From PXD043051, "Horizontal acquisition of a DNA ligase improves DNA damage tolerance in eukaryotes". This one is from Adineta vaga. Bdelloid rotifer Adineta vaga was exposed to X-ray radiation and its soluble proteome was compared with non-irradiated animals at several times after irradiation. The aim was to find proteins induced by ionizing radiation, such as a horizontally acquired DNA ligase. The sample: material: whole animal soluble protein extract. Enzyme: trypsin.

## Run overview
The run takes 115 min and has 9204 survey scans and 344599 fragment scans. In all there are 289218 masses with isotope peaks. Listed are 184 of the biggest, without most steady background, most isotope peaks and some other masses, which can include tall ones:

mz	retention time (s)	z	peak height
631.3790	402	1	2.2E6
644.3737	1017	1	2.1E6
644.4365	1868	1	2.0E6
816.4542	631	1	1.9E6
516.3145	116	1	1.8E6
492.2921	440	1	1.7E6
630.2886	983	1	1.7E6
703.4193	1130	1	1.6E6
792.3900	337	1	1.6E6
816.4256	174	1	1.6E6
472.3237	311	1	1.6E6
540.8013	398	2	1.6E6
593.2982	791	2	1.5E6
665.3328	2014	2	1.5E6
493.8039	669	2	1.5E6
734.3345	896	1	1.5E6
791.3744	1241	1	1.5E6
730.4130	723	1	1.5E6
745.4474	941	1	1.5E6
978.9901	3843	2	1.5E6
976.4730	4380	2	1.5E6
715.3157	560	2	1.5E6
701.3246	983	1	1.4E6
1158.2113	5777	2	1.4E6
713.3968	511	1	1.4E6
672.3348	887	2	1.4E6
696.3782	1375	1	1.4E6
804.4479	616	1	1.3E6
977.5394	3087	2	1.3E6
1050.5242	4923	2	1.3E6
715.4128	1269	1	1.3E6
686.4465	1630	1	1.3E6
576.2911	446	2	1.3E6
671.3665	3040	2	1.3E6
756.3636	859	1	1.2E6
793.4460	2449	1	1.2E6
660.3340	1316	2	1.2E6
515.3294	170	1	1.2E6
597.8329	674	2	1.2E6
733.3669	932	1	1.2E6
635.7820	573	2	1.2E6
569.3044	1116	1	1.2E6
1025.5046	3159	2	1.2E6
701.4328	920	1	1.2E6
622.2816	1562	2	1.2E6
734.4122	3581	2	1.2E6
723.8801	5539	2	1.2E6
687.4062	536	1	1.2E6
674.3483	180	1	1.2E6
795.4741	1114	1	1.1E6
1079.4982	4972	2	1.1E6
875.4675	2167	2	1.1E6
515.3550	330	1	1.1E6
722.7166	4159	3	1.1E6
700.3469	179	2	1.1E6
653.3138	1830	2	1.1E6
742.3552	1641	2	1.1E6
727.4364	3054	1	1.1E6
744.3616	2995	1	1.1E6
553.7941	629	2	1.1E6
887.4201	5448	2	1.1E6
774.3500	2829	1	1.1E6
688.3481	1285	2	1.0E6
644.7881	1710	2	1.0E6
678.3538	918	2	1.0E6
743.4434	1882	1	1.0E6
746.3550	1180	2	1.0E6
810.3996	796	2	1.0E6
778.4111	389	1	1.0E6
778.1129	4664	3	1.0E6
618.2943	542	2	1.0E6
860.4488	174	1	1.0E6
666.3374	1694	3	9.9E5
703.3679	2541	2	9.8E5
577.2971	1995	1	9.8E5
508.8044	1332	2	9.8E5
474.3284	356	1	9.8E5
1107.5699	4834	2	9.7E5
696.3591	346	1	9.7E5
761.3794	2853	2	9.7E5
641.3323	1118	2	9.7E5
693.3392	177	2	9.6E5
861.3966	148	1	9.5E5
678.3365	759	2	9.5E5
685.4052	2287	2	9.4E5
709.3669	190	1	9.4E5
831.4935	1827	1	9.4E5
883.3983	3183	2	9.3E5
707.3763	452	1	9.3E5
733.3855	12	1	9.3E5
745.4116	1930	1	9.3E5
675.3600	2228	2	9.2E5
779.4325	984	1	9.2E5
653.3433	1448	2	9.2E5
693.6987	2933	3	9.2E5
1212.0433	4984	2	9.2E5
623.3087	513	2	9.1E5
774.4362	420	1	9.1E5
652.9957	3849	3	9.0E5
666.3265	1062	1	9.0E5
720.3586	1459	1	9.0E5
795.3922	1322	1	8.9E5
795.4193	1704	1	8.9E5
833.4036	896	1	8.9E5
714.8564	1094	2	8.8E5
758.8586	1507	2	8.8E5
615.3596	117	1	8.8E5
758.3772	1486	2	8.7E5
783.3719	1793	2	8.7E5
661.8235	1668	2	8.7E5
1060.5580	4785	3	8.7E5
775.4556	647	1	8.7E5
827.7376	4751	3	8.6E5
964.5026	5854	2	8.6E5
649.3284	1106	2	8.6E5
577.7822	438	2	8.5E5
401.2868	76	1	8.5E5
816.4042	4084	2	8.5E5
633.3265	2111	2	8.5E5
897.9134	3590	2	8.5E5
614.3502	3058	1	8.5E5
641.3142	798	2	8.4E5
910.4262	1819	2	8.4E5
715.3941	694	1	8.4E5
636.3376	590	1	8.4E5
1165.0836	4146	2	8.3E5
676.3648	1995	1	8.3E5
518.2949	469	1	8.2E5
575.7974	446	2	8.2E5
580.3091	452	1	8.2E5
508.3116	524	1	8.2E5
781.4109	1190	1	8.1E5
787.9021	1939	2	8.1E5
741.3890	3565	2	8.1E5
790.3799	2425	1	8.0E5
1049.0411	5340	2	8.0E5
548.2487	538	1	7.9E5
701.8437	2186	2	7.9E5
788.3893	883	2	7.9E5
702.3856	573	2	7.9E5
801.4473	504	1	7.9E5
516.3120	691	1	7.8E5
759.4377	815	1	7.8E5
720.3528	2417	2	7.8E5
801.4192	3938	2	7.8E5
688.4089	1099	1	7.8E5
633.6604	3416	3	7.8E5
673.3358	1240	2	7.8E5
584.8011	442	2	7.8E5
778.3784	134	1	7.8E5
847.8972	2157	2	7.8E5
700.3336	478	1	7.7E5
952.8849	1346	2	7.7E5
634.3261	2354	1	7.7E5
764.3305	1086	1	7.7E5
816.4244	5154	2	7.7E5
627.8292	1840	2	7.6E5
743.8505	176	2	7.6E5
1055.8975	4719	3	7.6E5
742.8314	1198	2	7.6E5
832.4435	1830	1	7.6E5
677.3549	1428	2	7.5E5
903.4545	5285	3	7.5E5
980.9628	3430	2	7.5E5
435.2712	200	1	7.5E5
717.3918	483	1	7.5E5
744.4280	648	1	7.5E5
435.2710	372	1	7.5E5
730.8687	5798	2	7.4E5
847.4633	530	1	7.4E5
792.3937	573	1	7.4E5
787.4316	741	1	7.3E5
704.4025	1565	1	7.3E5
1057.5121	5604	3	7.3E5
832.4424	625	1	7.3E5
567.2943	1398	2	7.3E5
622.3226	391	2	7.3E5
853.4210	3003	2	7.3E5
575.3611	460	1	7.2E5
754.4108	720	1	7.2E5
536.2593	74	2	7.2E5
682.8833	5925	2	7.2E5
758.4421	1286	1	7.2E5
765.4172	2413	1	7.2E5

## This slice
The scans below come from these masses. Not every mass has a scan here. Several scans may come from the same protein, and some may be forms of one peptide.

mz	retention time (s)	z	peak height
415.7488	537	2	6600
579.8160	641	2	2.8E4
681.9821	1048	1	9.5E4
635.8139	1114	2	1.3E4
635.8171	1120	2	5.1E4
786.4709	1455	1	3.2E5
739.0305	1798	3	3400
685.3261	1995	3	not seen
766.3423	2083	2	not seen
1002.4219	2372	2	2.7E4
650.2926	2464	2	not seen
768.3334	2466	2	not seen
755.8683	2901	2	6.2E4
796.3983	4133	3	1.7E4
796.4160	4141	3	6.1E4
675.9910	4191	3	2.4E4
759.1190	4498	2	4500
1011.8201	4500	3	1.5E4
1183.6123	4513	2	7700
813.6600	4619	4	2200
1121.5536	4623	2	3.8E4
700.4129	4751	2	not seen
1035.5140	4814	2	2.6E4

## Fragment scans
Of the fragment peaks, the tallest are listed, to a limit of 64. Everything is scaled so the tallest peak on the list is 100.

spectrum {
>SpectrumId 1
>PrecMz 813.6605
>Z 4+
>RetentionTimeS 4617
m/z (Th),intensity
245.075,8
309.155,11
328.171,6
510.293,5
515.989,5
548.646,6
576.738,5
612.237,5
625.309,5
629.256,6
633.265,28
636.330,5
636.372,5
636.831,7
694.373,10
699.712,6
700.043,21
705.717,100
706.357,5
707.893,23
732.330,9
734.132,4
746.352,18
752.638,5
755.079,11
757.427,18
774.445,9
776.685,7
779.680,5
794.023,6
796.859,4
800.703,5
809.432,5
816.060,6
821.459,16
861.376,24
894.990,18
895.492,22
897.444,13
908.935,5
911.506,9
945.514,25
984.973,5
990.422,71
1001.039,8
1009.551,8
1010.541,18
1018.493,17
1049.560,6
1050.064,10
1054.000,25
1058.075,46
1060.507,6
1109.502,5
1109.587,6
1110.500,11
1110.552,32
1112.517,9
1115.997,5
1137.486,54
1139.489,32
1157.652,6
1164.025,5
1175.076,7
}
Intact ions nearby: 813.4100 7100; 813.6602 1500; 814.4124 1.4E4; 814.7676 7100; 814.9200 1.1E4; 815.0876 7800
Peptide: RMETDIDEFPQTFQVGSIVFHTE(+14.02)NLKR 60%; or RMETDIDEFPQTFQVGSIVFHTENLK(+14.02)R 20%; or RMETDIDEFPQTFQVGSIVFHTENLKR(+14.02) 5%
Too few site-determining ions to place the modification firmly.
Assignments (best match): y(18)^3 705.717; b(8) 990.422; b(9) 1137.486; y(18)^2 1058.075; b(5) 633.265; y(16)^2 945.514; b(7) 861.376; y(12)^2 707.893; y(15)^2+i 895.492; b(6) 746.352; y(15)^2 894.990; y(13)^2 757.427; y(14)^2 821.459; y(18)-NH3^2+i 1050.064; b(12)^2 732.330; y(7) 911.506; y(6) 774.445; y(17)^2 1009.551; y(17)-NH3^2 1001.039; DE internal 245.075; y(18)-NH3^2 1049.560; y(9) 1157.652; b(13)-H2O^2 796.859

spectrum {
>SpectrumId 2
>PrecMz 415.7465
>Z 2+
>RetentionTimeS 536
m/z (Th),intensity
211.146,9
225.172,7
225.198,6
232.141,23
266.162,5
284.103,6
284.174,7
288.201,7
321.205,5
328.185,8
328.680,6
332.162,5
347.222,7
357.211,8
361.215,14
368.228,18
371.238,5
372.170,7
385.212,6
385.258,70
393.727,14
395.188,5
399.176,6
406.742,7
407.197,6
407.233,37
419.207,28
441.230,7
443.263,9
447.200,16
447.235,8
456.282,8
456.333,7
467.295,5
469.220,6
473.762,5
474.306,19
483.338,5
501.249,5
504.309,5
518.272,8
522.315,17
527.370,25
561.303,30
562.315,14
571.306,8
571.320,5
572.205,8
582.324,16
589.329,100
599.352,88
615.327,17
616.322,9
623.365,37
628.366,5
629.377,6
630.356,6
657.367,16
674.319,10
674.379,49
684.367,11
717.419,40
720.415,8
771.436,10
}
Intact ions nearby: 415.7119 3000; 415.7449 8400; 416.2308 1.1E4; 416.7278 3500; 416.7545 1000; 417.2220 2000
Peptide: RITLDGR 35%
Assignments: b(5) 599.352; y(6) 674.379; precursor-NH3^2 407.233; y(5) 561.303; y(2) 232.141; b(5)-NH3 582.324; y(6)-NH3 657.367; precursor-H2O^2 406.742; b(3) 371.238; b(4)-NH3 467.295

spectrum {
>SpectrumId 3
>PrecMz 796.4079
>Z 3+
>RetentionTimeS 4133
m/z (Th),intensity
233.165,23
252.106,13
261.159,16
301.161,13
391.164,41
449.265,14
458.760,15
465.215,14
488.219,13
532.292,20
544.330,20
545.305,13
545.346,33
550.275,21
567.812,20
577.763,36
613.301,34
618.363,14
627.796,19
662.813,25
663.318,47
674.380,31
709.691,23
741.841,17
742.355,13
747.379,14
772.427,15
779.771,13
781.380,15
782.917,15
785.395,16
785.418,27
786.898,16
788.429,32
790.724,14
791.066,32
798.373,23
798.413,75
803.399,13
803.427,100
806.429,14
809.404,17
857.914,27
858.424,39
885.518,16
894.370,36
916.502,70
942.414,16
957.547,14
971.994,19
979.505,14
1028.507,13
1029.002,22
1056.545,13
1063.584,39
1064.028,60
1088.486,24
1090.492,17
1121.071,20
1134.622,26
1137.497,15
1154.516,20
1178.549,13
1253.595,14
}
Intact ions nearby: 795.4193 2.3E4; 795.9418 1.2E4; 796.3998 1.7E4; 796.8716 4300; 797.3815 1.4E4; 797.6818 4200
Peptide: FLSN(-17.03)QIHTDDVAFLEEELKR 30%; or FLSNQ(-17.03)IHTDDVAFLEEELKR 5%
Too few site-determining ions to place the modification firmly.
Assignments (best match): y(6) 803.427; y(7) 916.502; y(18)^2 1064.028; y(8) 1063.584; b(10)^2 577.763; y(4) 545.346; precursor-NH3^3+i 791.066; y(5) 674.380; y(6)-H2O 785.418; y(9) 1134.622; b(12)^2 662.813; a(2) 233.165; y(9)^2 567.812; b(10) 1154.516; y(8)^2 532.292; y(16)^2 971.994; b(2) 261.159; b(10)-NH3 1137.497; y(7)^2 458.760; y(19)^3 747.379; precursor-NH3^3 790.724; b(11) 1253.595

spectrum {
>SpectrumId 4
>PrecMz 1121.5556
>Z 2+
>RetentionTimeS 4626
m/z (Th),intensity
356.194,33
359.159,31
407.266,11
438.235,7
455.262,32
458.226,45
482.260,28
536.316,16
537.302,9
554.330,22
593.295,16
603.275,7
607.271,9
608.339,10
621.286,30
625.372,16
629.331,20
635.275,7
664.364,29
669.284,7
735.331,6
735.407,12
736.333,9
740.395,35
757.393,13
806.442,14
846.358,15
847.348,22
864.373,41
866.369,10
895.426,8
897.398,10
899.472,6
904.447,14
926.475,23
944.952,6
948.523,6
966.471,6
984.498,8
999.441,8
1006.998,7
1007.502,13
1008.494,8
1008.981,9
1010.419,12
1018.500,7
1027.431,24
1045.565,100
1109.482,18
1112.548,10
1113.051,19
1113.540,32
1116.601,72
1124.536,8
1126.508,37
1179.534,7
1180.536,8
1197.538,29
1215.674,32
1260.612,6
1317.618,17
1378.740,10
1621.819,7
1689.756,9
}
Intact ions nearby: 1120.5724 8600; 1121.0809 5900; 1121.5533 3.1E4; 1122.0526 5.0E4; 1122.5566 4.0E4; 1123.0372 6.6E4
Peptide: LNQVVADWGNQNFQFSPFK isolated at M+3 60%; or LNQVVADWGN(+0.98)QNFQFSPFK isolated at M+2 5%; or LNQVVADWGNQN(+0.98)FQFSPFK isolated at M+2 5%
Deamidation and a 13C precursor both add about 1 Da.
Assignments (best match): b(7) 740.395; b(3) 356.194; b(4) 455.262; b(8) 926.475; b(5) 554.330; b(5)-H2O 536.316; b(6) 625.372; b(6)-NH3 608.339; b(5)-NH3 537.302; b(4)-NH3 438.235; b(9)-NH3 966.471

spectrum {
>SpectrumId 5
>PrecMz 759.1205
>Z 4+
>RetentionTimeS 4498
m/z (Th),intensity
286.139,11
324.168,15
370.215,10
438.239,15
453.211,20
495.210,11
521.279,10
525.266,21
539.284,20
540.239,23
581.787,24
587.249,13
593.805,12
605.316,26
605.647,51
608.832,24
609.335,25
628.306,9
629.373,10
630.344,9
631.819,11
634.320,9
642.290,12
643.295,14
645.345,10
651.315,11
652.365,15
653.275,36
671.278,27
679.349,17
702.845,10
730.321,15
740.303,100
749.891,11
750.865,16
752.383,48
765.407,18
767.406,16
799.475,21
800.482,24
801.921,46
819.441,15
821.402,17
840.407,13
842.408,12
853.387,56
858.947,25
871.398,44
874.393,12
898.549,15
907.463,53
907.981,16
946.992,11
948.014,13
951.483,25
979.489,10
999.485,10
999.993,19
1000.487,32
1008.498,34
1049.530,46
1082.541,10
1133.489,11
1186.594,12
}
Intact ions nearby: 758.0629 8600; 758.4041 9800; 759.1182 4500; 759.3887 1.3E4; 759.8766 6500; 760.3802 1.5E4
Peptide: AHVETMSLFDSPNVFGLHPNADITYQK isolated at M+2 85%
Assignments: y(16)^2 907.463; y(16)^3+i 605.647; y(13)^2 752.383; y(14)^2 801.921; y(9) 1049.530; y(18)^2 1008.498; y(18)-NH3^2+i 1000.487; y(16)^3 605.316; y(15)^2 858.947; y(9)^2 525.266; y(4) 539.284; y(18)-NH3^2 999.993; y(7)-NH3 821.402; y(6) 767.406; y(3) 438.239; y(5) 652.365; y(10)^2 593.805; y(10) 1186.594; y(4)-H2O 521.279; y(18)-H2O^2 999.485; y(17)^3 634.320

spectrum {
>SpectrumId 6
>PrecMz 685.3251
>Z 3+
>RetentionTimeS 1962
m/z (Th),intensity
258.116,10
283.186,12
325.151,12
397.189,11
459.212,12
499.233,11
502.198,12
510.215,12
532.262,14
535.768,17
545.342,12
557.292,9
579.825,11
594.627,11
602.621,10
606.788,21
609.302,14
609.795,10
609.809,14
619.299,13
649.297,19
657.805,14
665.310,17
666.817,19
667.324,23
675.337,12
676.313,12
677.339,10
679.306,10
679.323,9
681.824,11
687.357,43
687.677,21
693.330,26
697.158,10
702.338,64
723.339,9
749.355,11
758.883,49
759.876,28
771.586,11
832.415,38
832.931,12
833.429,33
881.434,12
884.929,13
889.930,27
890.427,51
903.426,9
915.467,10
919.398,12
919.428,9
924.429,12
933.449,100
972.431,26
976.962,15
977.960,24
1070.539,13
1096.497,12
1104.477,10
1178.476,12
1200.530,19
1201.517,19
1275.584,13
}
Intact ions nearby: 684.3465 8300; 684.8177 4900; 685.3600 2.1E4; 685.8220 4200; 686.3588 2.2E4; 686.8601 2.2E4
Peptide: no peptide assigned

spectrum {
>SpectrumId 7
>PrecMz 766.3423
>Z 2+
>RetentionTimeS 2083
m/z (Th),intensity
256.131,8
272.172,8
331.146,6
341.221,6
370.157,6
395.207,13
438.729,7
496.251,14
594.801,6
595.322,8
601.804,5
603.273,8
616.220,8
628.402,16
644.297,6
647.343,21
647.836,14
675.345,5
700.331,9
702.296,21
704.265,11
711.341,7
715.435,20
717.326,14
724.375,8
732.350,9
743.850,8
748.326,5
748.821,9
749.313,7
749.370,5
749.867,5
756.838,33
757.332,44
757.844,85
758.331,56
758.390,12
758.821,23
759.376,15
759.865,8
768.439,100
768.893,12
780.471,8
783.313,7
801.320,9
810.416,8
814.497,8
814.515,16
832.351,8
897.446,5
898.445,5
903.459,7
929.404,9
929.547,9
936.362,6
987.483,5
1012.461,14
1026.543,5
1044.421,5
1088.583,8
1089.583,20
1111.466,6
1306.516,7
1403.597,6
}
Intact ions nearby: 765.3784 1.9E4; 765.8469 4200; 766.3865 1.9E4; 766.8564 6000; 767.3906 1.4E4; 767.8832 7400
Peptide: KPDFDNDYNEFK 90%
Assignments: precursor-H2O^2 757.332; y(11)^2 702.296; b(6) 717.326; y(5) 700.331; y(7) 929.404; b(5) 603.273; b(7) 832.351; y(10) 1306.516; y(11) 1403.597; y(8) 1044.421

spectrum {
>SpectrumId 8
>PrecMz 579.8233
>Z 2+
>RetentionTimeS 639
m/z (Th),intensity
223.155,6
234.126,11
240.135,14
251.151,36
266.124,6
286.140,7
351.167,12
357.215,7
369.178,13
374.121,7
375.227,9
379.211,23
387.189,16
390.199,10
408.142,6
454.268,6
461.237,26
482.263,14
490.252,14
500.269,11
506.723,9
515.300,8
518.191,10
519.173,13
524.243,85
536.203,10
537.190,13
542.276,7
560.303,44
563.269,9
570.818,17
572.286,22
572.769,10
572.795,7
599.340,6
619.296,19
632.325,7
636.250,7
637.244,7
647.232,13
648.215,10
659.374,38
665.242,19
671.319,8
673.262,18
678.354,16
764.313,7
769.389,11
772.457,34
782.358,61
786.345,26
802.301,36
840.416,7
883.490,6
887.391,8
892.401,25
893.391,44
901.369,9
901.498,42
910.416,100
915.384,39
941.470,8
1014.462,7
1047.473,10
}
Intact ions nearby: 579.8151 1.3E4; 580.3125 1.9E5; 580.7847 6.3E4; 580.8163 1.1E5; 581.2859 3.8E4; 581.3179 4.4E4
Peptide: EKELVVANEK 99%
Assignments: y(5) 560.303; y(8) 901.498; y(6) 659.374; y(7) 772.457; y(4) 461.237; precursor-H2O^2 570.818; b(3) 387.189; b(4)-H2O 482.263; b(2)-H2O 240.135; b(3)-H2O 369.178; b(4) 500.269; y(3) 390.199; y(9)^2 515.300; b(8) 883.490; b(5) 599.340
Another precursor seems to contribute: LHQYEDEVK, 2+, precursor 580.79. Ions: b(2) 251.151; y(3) 375.227; b(3) 379.211; y(4) 490.252; b(4) 542.276; y(5) 619.296; b(5) 671.319; y(6) 782.358; b(6) 786.345; y(7) 910.416; b(7) 915.384; y(8) 1047.473

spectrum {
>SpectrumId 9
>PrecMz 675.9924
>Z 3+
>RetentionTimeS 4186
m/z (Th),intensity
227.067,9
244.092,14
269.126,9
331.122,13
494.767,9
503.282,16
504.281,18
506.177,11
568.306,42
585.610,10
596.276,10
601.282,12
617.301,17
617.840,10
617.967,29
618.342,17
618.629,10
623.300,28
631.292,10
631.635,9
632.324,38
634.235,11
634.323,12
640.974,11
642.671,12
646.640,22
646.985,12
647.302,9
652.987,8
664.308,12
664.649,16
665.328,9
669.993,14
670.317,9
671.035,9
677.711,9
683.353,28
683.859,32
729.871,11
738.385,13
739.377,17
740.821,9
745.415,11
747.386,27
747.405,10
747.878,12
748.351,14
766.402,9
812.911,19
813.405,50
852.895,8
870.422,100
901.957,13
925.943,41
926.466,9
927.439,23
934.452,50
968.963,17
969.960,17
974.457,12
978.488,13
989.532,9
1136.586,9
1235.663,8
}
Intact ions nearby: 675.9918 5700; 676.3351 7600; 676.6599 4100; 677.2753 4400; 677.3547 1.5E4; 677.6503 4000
Peptide: ASQDMQMVFD(+14.02)KVEDIQK 60%; or ASQDMQMVFDKVE(+14.02)DIQK 15%; or ASQDMQMVFDK(+14.02)VEDIQK 15%
Too few site-determining ions to place the modification firmly.
Assignments (best match): y(14)^2 870.422; y(15)^2 934.452; y(9)^2 568.306; y(15)-NH3^2 925.943; y(5) 632.324; y(11)^2+i 683.859; y(15)^3 623.300; y(11)^2 683.353; y(12)^2 747.386; y(13)^2 812.911; VFD(+14.02)K internal 504.281; y(16)-H2O^2 968.963; y(4) 503.282; precursor-H2O^3 669.993; SQD internal 331.122; y(12)-H2O^2 738.385; DMQM internal 506.177; y(10)^2 617.840; y(8)^2 494.767; precursor-NH3^3 670.317; b(3)-H2O 269.126

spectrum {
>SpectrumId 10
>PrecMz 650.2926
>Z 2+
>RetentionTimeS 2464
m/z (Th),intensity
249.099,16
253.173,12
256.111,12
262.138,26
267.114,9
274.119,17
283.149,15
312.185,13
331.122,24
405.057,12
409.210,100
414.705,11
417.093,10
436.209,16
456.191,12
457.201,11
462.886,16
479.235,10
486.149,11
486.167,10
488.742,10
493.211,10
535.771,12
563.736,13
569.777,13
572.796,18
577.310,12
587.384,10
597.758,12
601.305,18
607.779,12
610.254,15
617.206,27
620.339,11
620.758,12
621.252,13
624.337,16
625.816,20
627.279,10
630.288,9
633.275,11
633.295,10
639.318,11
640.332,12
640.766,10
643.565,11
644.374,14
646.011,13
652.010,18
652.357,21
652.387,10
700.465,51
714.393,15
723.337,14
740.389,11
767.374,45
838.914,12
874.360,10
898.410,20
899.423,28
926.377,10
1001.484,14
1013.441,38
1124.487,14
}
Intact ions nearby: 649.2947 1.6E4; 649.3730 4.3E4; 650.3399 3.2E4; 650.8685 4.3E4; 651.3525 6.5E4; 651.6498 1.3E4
Peptide: ASQDMQMVFDK 99%
Assignments: y(3) 409.210; y(6) 767.374; y(8) 1013.441; y(2) 262.138; SQD internal 331.122; y(7) 898.410; y(9)-NH3 1124.487; y(5) 639.318; MVFD internal 493.211; b(8)-NH3 874.360

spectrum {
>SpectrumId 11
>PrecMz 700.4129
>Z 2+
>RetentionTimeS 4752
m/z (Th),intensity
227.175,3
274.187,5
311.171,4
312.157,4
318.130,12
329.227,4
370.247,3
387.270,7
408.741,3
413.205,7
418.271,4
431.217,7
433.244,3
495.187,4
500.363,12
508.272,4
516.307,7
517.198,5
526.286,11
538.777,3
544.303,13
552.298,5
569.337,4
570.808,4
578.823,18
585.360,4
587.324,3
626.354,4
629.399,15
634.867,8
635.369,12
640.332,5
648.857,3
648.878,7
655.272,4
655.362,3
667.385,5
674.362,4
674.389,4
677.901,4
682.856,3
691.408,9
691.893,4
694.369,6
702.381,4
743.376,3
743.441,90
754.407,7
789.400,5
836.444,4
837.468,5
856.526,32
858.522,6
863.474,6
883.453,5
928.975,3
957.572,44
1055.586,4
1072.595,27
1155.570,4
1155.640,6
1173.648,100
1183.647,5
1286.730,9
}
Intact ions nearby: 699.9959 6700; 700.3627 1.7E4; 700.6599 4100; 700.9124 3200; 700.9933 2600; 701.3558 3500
Peptide: ILTDTINELLVR 99%
Assignments: y(10) 1173.648; y(6) 743.441; y(8) 957.572; y(7) 856.526; y(9) 1072.595; y(5) 629.399; b(5) 544.303; TDT internal 318.130; y(11)-H2O^2+i 635.369; b(5)-H2O 526.286; precursor-H2O^2 691.408; y(11) 1286.730; y(11)-H2O^2 634.867; LTDT internal 431.217; y(3) 387.270; y(10)-H2O 1155.640; y(2) 274.187; precursor-NH3^2 691.893; y(10)^2 587.324; y(3)-NH3 370.247; b(2) 227.175

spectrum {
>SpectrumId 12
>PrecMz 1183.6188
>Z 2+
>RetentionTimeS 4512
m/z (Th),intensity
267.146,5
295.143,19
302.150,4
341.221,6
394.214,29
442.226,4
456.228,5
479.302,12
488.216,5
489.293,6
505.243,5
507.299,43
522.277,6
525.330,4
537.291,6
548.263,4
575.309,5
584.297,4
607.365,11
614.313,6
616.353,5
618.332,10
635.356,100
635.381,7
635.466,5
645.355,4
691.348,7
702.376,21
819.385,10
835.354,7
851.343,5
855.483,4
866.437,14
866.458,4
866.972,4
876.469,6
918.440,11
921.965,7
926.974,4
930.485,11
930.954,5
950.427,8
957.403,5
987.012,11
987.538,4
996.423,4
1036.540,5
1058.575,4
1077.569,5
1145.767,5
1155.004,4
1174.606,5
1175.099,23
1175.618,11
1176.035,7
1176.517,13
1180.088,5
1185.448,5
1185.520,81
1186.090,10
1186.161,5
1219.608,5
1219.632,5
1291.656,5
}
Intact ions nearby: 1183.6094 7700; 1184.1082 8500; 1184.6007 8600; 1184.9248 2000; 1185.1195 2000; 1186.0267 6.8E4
Peptide: FFVIQPGSTVATSLSEGEQIQK 65%; or FFVIQPGSTVATSLSEGEQLQK 25%
Mass alone cannot separate the I and L versions.
Assignments (best match): b(5) 635.356; b(4) 507.299; b(3) 394.214; precursor-NH3^2 1175.099; y(6) 702.376; b(2) 295.143; y(17)^2 866.437; a(4) 479.302; y(19)^2 987.012; y(18)^2 930.485; y(8) 918.440; b(5)-NH3 618.332; y(18)-NH3^2 921.965; b(4)-H2O 489.293; b(8) 876.469; precursor-H2O^2 1174.606; y(20)^2 1036.540; y(11) 1219.608; a(2) 267.146; PGSTV internal 442.226; b(10)-H2O 1058.575; y(5) 645.355

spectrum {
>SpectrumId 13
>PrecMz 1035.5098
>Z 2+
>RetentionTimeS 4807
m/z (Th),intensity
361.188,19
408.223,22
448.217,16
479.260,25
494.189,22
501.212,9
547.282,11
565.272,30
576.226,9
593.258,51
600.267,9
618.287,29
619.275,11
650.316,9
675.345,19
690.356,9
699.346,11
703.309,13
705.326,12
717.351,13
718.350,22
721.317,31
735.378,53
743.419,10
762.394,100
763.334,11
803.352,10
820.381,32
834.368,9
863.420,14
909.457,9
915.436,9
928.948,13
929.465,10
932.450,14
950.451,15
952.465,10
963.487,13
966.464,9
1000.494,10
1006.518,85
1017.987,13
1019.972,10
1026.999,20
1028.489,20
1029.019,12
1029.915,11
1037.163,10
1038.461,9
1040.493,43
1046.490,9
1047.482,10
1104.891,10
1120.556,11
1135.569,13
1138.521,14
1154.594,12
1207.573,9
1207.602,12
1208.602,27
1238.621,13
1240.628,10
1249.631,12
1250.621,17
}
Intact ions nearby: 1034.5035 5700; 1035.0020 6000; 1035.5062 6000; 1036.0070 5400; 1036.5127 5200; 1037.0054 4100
Peptide: VNFSSTVQSNPFPWANFK 99%
Assignments: y(6) 762.394; y(8) 1006.518; b(7) 735.378; b(6)-H2O 618.287; y(4) 479.260; b(7)-NH3 718.350; y(3) 408.223; precursor-NH3^2 1026.999; b(3) 361.188; b(4) 448.217; b(9) 950.451; b(9)-H2O 932.450; b(8) 863.420; b(7)-H2O 717.351; y(16)^2 928.948; y(10) 1207.602; y(9) 1120.556; b(6)-NH3 619.275; b(10)-NH3 1047.482; b(10)-H2O 1046.490; y(7) 909.457

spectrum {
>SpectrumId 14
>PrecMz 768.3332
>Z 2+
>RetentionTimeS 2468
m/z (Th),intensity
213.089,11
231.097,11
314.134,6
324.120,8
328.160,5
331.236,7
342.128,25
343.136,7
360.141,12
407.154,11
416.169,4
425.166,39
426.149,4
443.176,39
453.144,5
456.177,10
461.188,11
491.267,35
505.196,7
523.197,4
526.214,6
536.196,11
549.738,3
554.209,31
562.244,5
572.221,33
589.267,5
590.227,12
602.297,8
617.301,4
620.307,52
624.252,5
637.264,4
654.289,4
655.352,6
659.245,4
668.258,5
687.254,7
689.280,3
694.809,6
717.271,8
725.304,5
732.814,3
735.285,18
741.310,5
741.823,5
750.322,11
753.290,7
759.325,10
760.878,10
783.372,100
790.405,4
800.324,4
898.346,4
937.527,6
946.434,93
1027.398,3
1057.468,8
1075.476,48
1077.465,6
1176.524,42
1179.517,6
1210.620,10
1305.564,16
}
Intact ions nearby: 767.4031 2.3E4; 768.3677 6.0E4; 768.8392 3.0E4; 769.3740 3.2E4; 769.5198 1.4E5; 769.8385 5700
Peptide: ETETEYYEC(+57.02)ALK 99%
Assignments: y(6) 783.372; y(7) 946.434; y(5) 620.307; y(8) 1075.476; y(9) 1176.524; b(4)-H2O 443.176; y(4) 491.267; b(5)-H2O 572.221; b(3)-H2O 342.128; b(6)-H2O 735.285; y(10) 1305.564; b(5) 590.227; b(3) 360.141; b(2)-H2O 213.089; b(4) 461.188; b(2) 231.097; precursor-H2O^2 759.325; EYY internal 456.177; y(8)-H2O 1057.468; y(5)-H2O 602.297; y(3) 331.236; b(6) 753.290; y(11)-H2O^2 694.809; YEC(+57.02) internal 453.144; b(7)-H2O 898.346; b(8)-H2O 1027.398

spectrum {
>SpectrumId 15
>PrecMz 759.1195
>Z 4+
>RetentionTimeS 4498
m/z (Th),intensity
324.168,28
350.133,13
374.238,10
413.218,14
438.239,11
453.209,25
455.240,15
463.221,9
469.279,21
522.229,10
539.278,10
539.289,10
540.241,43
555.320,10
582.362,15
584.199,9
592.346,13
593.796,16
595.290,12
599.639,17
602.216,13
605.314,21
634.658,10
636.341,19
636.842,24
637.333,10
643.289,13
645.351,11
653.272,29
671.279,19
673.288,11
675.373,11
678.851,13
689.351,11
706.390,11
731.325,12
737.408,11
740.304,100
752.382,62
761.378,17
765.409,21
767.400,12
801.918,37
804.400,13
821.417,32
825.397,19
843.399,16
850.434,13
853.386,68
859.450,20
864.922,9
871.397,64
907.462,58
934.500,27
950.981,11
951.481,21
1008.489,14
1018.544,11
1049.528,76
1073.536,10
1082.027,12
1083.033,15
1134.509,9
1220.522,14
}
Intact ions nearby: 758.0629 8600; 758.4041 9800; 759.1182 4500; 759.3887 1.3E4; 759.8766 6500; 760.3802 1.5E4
Peptide: AHVETMSLFDSPNVFGLHPNADITYQK isolated at M+2 90%
Assignments: y(9) 1049.528; y(13)^2 752.382; y(16)^2 907.462; y(14)^2 801.918; y(7)-NH3 821.417; y(16)^3 605.314; y(17)^2+i 951.481; y(10)^2 593.796; FGLH internal 455.240; y(18)^2 1008.489; y(12)^2 678.851; y(15)-NH3^2 850.434; FDS internal 350.133; y(19)^2 1082.027; y(6) 767.400; y(17)^2 950.981; y(3) 438.239; y(4) 539.278; y(19)-NH3^2 1073.536; SLFD internal 463.221

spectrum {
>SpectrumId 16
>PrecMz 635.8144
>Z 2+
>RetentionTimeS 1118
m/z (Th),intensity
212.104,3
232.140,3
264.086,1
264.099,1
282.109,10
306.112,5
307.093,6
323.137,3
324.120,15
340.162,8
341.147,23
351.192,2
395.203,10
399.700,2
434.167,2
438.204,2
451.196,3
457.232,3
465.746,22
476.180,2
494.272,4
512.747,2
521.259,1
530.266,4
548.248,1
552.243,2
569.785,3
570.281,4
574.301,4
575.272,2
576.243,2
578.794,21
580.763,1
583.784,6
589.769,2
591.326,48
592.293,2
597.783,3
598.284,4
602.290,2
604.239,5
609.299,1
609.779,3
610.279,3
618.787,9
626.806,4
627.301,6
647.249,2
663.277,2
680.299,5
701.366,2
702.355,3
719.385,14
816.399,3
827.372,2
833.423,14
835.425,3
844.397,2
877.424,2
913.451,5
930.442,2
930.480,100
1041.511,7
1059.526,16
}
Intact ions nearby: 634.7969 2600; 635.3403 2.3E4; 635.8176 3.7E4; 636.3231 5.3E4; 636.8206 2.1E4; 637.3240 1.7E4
Peptide: NPEPNQPVYGR 99%
Assignments: y(8) 930.480; y(5) 591.326; b(3) 341.147; y(8)^2 465.746; y(10)^2 578.794; y(9) 1059.526; b(3)-NH3 324.120; y(6) 719.385; y(7) 833.423; y(3) 395.203; PNQ internal 340.162; y(9)-H2O 1041.511; precursor-NH3^2 627.301; b(6) 680.299; y(8)-NH3 913.451; y(5)-NH3 574.301; y(9)^2 530.266; precursor-H2O^2 626.806; y(4) 494.272; y(10)-NH3^2 570.281; y(10)-H2O^2 569.785; b(3)-H2O 323.137; y(6)-NH3 702.355; y(8)-NH3^2 457.232; y(7)-NH3 816.399; y(2) 232.140; b(2) 212.104; b(6)-NH3 663.277; b(4) 438.204; b(5) 552.243; y(9)-H2O^2 521.259

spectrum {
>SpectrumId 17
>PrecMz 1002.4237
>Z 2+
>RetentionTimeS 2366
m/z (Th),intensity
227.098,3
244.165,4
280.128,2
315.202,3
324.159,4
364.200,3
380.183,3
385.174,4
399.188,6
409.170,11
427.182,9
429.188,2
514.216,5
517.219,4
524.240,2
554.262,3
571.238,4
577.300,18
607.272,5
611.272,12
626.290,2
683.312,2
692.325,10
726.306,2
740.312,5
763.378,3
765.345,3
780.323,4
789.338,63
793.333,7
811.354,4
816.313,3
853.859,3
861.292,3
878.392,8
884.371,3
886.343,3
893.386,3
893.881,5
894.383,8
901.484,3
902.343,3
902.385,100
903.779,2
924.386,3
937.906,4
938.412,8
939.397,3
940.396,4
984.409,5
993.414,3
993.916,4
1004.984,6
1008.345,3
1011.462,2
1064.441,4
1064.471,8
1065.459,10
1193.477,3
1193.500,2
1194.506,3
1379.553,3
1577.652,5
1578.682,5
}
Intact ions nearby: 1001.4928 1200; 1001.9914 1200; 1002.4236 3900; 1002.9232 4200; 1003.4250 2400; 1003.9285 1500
Peptide: EAPEPTGEEGDDADFEAPK 99%
Assignments: y(17)^2 902.385; y(15)^2 789.338; PEPTGE internal 611.272; b(4)-H2O 409.170; b(4) 427.182; y(17)-NH3^2+i 894.383; y(18)^2+i 938.412; b(8)-H2O 793.333; a(4) 399.188; b(6)-H2O 607.272; y(15) 1577.652; PTGEE internal 514.216; y(17)-NH3^2 893.881; PEP internal 324.159; precursor-NH3^2 993.916; EPTG internal 385.174; y(10) 1064.441; b(8) 811.354; b(9) 940.396; y(2) 244.165; y(15)-H2O^2 780.323; y(18)^2 937.906; PTGEEG internal 571.238; y(13) 1379.553; y(17)-H2O^2 893.386; y(3) 315.202; y(16)^2 853.859; y(11)+i 1194.506; precursor-H2O^2 993.414; y(11) 1193.500; b(3)-H2O 280.128; b(5) 524.240

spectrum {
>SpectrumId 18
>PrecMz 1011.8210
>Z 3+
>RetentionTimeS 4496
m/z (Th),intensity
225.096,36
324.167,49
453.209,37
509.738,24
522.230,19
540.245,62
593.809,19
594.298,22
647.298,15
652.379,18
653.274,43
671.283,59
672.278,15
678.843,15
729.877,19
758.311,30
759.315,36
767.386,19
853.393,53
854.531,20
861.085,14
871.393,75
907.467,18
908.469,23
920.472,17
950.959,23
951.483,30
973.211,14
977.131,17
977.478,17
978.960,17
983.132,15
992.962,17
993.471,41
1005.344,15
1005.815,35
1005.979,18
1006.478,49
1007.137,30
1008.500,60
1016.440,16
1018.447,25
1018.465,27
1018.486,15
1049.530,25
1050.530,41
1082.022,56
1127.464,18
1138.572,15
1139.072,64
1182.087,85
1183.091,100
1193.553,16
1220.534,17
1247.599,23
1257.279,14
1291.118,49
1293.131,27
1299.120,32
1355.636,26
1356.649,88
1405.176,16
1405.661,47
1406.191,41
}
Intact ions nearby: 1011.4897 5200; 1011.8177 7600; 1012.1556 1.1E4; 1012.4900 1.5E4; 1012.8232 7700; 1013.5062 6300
Peptide: AHVETMSLFDSPNVFGLHPNADITYQK isolated at M+2 80%
Assignments: y(21)^2 1182.087; y(20)^2+i 1139.072; y(18)^2 1008.500; y(19)^2 1082.022; y(9)+i 1050.530; y(9) 1049.530; y(22)^2 1247.599; y(6) 767.386; y(5) 652.379; y(16)^2 907.467; y(12)^2 678.843; y(20)^2 1138.572

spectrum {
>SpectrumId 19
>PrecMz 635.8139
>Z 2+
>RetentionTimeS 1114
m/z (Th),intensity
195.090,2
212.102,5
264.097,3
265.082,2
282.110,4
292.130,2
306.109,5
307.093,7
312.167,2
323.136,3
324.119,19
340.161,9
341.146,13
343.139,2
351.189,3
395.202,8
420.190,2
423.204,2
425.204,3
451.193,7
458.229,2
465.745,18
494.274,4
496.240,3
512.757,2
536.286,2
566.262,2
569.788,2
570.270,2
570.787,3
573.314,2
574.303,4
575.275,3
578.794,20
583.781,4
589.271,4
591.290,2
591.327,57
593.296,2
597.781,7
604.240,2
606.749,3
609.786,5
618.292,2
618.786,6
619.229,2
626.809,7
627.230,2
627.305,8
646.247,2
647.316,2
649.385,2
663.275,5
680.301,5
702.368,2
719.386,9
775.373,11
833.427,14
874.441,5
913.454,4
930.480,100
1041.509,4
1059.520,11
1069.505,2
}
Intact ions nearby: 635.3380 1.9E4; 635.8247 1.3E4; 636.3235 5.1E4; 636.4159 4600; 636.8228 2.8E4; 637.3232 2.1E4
Same precursor as scan 16 and at about the same time. The peaks in common include scan 16's y(4), y(5), y(6), y(7), y(8), y(8)^2, y(9) and y(10)^2.
Peptide: NPEPNQPVYGR 99%
Assignments: y(8) 930.480; y(5) 591.327; y(10)^2 578.794; b(3)-NH3 324.119; y(8)^2 465.745; y(7) 833.427; b(3) 341.146; y(9) 1059.520; PNQ internal 340.161; y(6) 719.386; precursor-NH3^2 627.305; y(3) 395.202; precursor-H2O^2 626.809; b(2) 212.102; b(6)-NH3 663.275; b(6) 680.301; y(9)-H2O 1041.509; y(8)-NH3 913.454; y(5)-NH3 574.303; y(4) 494.274; b(3)-H2O 323.136; b(4)-H2O 420.190; y(10)-H2O^2 569.788; PEPNQ internal 566.262; PNQPV internal 536.286

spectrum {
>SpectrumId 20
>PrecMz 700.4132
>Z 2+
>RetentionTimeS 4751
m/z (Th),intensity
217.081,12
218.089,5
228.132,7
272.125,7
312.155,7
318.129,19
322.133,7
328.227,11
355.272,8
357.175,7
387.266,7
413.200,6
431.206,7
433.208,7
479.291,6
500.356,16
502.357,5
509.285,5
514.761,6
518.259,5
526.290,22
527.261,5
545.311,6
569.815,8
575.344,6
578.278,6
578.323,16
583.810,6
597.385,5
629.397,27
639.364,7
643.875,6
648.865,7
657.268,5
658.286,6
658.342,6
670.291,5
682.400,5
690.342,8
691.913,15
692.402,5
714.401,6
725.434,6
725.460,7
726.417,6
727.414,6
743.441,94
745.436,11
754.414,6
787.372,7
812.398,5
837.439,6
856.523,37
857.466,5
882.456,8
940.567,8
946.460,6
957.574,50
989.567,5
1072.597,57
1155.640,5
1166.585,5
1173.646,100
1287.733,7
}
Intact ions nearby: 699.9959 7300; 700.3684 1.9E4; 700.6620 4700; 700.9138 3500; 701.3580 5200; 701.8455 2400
Same precursor as scan 11 and at about the same time. Recurring here: that scan's y(3), y(5), y(6), y(7), y(8), y(9) and y(10).
Peptide: ILTDTINELLVR 99%
Assignments: y(10) 1173.646; y(6) 743.441; y(9) 1072.597; y(8) 957.574; y(7) 856.523; y(5) 629.397; b(5)-H2O 526.290; TDT internal 318.129; y(10)-H2O^2 578.323; y(4) 500.356; TD internal 217.081; b(3) 328.227; b(8)-H2O 882.456; y(3) 387.266; INE internal 357.175; IN internal 228.132; b(6)-H2O 639.364; y(8)^2 479.291; y(11)^2 643.875; y(6)-H2O 725.434; y(6)-NH3 726.417; y(10)-H2O 1155.640

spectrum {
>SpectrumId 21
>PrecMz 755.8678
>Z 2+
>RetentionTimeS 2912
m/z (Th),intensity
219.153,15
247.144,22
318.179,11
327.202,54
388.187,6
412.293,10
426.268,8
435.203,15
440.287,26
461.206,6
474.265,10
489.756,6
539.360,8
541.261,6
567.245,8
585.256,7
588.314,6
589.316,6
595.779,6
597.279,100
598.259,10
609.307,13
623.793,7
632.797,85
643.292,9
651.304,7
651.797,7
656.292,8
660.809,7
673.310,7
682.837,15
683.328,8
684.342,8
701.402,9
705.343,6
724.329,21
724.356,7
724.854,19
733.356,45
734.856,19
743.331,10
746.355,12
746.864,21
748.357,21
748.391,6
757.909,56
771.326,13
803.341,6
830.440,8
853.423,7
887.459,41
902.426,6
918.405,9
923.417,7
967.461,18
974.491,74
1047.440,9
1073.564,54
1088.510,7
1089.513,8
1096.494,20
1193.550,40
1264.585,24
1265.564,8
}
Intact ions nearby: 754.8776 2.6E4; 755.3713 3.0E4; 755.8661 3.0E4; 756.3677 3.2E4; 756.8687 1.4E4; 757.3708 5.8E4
Peptide: FVAPEDKDWFEK 99%
Assignments: y(9)^2 597.279; y(10)^2 632.797; y(9) 1193.550; y(10) 1264.585; b(2) 247.144; precursor-H2O^2 746.864; y(5) 724.329; y(8) 1096.494; y(7) 967.461; a(2) 219.153; y(4) 609.307; b(3) 318.179; b(9)+i 1089.513; b(9) 1088.510; PEDKD internal 585.256; y(10)-H2O^2 623.793; b(8) 902.426

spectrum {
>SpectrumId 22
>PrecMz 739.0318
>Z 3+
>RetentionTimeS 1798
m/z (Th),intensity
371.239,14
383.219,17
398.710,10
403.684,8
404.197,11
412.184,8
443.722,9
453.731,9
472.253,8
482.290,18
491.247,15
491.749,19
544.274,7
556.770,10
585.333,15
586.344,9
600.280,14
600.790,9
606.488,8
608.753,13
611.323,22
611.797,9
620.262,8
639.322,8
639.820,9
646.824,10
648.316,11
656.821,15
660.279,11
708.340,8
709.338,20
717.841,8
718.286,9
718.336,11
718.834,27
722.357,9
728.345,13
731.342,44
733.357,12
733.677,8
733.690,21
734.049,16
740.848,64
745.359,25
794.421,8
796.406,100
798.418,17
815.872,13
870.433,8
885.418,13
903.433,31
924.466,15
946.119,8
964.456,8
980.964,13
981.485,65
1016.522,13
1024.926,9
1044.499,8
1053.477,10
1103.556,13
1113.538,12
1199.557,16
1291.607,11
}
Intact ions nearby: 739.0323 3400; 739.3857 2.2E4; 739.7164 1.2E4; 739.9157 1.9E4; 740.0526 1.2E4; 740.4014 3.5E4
Peptide: KQNTIC(+57.02)GTISMGQGQEVHAR 99%
Assignments: y(7) 796.406; y(9) 981.485; b(8) 903.433; b(6) 745.359; y(5) 611.323; precursor-NH3^3+i 733.690; y(4) 482.290; y(3) 383.219; y(11) 1199.557; y(12)^2 656.821; y(8) 924.466; y(9)^2 491.247; b(5) 585.333; y(11)^2 600.280; b(10) 1103.556; b(8)-H2O 885.418; y(15)^2 815.872; b(6)-NH3 728.345; b(9) 1016.522; precursor-NH3^3 733.357; y(12)-NH3^2 648.316; b(12) 1291.607; y(10)^2 556.770; y(7)^2 398.710; y(6)-NH3 722.357; y(8)-H2O^2 453.731; b(4) 472.253; y(9)-NH3 964.456

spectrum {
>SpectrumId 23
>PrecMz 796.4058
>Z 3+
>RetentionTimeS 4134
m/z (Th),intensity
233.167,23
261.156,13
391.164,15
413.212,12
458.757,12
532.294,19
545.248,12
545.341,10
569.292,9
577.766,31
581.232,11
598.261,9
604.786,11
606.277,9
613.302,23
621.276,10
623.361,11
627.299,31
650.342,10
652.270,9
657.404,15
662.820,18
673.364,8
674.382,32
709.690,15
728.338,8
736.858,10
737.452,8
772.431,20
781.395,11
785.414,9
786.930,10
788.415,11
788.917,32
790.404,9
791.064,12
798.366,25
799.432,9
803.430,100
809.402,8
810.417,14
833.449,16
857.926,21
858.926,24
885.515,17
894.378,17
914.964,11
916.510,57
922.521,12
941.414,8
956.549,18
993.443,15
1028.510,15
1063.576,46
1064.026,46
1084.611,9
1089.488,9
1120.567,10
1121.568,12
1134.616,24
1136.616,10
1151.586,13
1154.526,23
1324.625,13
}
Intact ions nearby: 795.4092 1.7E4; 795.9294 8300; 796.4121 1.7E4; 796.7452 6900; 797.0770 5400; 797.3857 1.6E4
Peptide: FLSN(-17.03)QIHTDDVAFLEEELKR 20%; or FLSNQ(-17.03)IHTDDVAFLEEELKR 15%
Too few site-determining ions to place the modification firmly.
Assignments (best match): y(6) 803.430; y(7) 916.510; y(18)^2 1064.026; y(8) 1063.576; y(5) 674.382; b(10)^2 577.766; b(11)^2 627.299; y(9) 1134.616; b(10) 1154.526; a(2) 233.167; y(8)^2 532.294; b(12)^2 662.820; b(12) 1324.625; b(2) 261.156; y(7)^2 458.757; y(19)^2 1120.567; y(4) 545.341; precursor-H2O^3 790.404; y(6)-H2O 785.414

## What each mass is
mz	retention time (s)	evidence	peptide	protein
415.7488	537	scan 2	RITLDGR (only a guess)	a variant or close relative of AAA+ ATPase domain-containing protein (A0A813XL64), if the peptide is right
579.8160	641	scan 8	EKELVVANEK	a variant or close relative of AAA+ ATPase domain-containing protein (A0A813XL64)
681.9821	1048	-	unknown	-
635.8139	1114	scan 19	NPEPNQPVYGR	a variant or close relative of AAA+ ATPase domain-containing protein (A0A813XL64)
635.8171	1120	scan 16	NPEPNQPVYGR	a variant or close relative of AAA+ ATPase domain-containing protein (A0A813XL64)
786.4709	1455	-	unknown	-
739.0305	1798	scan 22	KQNTIC(+57.02)GTISMGQGQEVHAR	a variant or close relative of AAA+ ATPase domain-containing protein (A0A813XL64)
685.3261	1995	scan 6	unknown	-
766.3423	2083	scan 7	KPDFDNDYNEFK	a variant or close relative of AAA+ ATPase domain-containing protein (A0A813XL64)
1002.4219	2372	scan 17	EAPEPTGEEGDDADFEAPK	a variant or close relative of AAA+ ATPase domain-containing protein (A0A813XL64)
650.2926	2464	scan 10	ASQDMQMVFDK	a variant or close relative of AAA+ ATPase domain-containing protein (A0A813XL64)
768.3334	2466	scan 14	ETETEYYEC(+57.02)ALK	a variant or close relative of AAA+ ATPase domain-containing protein (A0A813XL64)
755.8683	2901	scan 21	FVAPEDKDWFEK	a variant or close relative of AAA+ ATPase domain-containing protein (A0A813XL64)
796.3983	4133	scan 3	FLSN(-17.03)QIHTDDVAFLEEELKR (only a guess)	Double-strand break repair protein (A0A815JRW6), if the peptide is right
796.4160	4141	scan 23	FLSN(-17.03)QIHTDDVAFLEEELKR (only a guess)	Double-strand break repair protein (A0A815JRW6), if the peptide is right
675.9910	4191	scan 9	ASQDMQMVFD(+14.02)KVEDIQK (site uncertain)	a variant or close relative of AAA+ ATPase domain-containing protein (A0A813XL64)
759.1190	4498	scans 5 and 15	AHVETMSLFDSPNVFGLHPNADITYQK isolated at M+2	a variant or close relative of AAA+ ATPase domain-containing protein (A0A813XL64)
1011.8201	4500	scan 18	AHVETMSLFDSPNVFGLHPNADITYQK isolated at M+2 (uncertain)	a variant or close relative of AAA+ ATPase domain-containing protein (A0A813XL64), if the peptide is right
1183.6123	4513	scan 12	FFVIQPGSTVATSLSEGEQIQK (I or L uncertain)	Double-strand break repair protein (A0A815JRW6)
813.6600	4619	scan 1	RMETDIDEFPQTFQVGSIVFHTE(+14.02)NLKR (site uncertain)	a variant or close relative of AAA+ ATPase domain-containing protein (A0A813XL64)
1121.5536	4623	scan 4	LNQVVADWGNQNFQFSPFK isolated at M+3 (uncertain)	a variant or close relative of AAA+ ATPase domain-containing protein (A0A813XL64), if the peptide is right
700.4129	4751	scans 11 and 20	ILTDTINELLVR	Double-strand break repair protein (A0A815JRW6)
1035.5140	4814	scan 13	VNFSSTVQSNPFPWANFK	Double-strand break repair protein (A0A815JRW6)

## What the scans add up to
- Scans 1, 5, 7, 8, 9, 10, 14, 15, 16, 17, 19, 21 and 22: 11 peptides of AAA+ ATPase domain-containing protein (EDS130_LOCUS8074, A0A813XL64, Adineta ricciae) or of its close relatives. Scans 2, 4 and 18 may belong here too.
- Scans 11, 12, 13 and 20: 3 peptides of Double-strand break repair protein (XAT740_LOCUS33184, A0A815JRW6, Adineta ricciae). These scans cover residues 115-132, 281-302 and 358-369 of its 643 residues. Scans 3 and 23 may belong here too.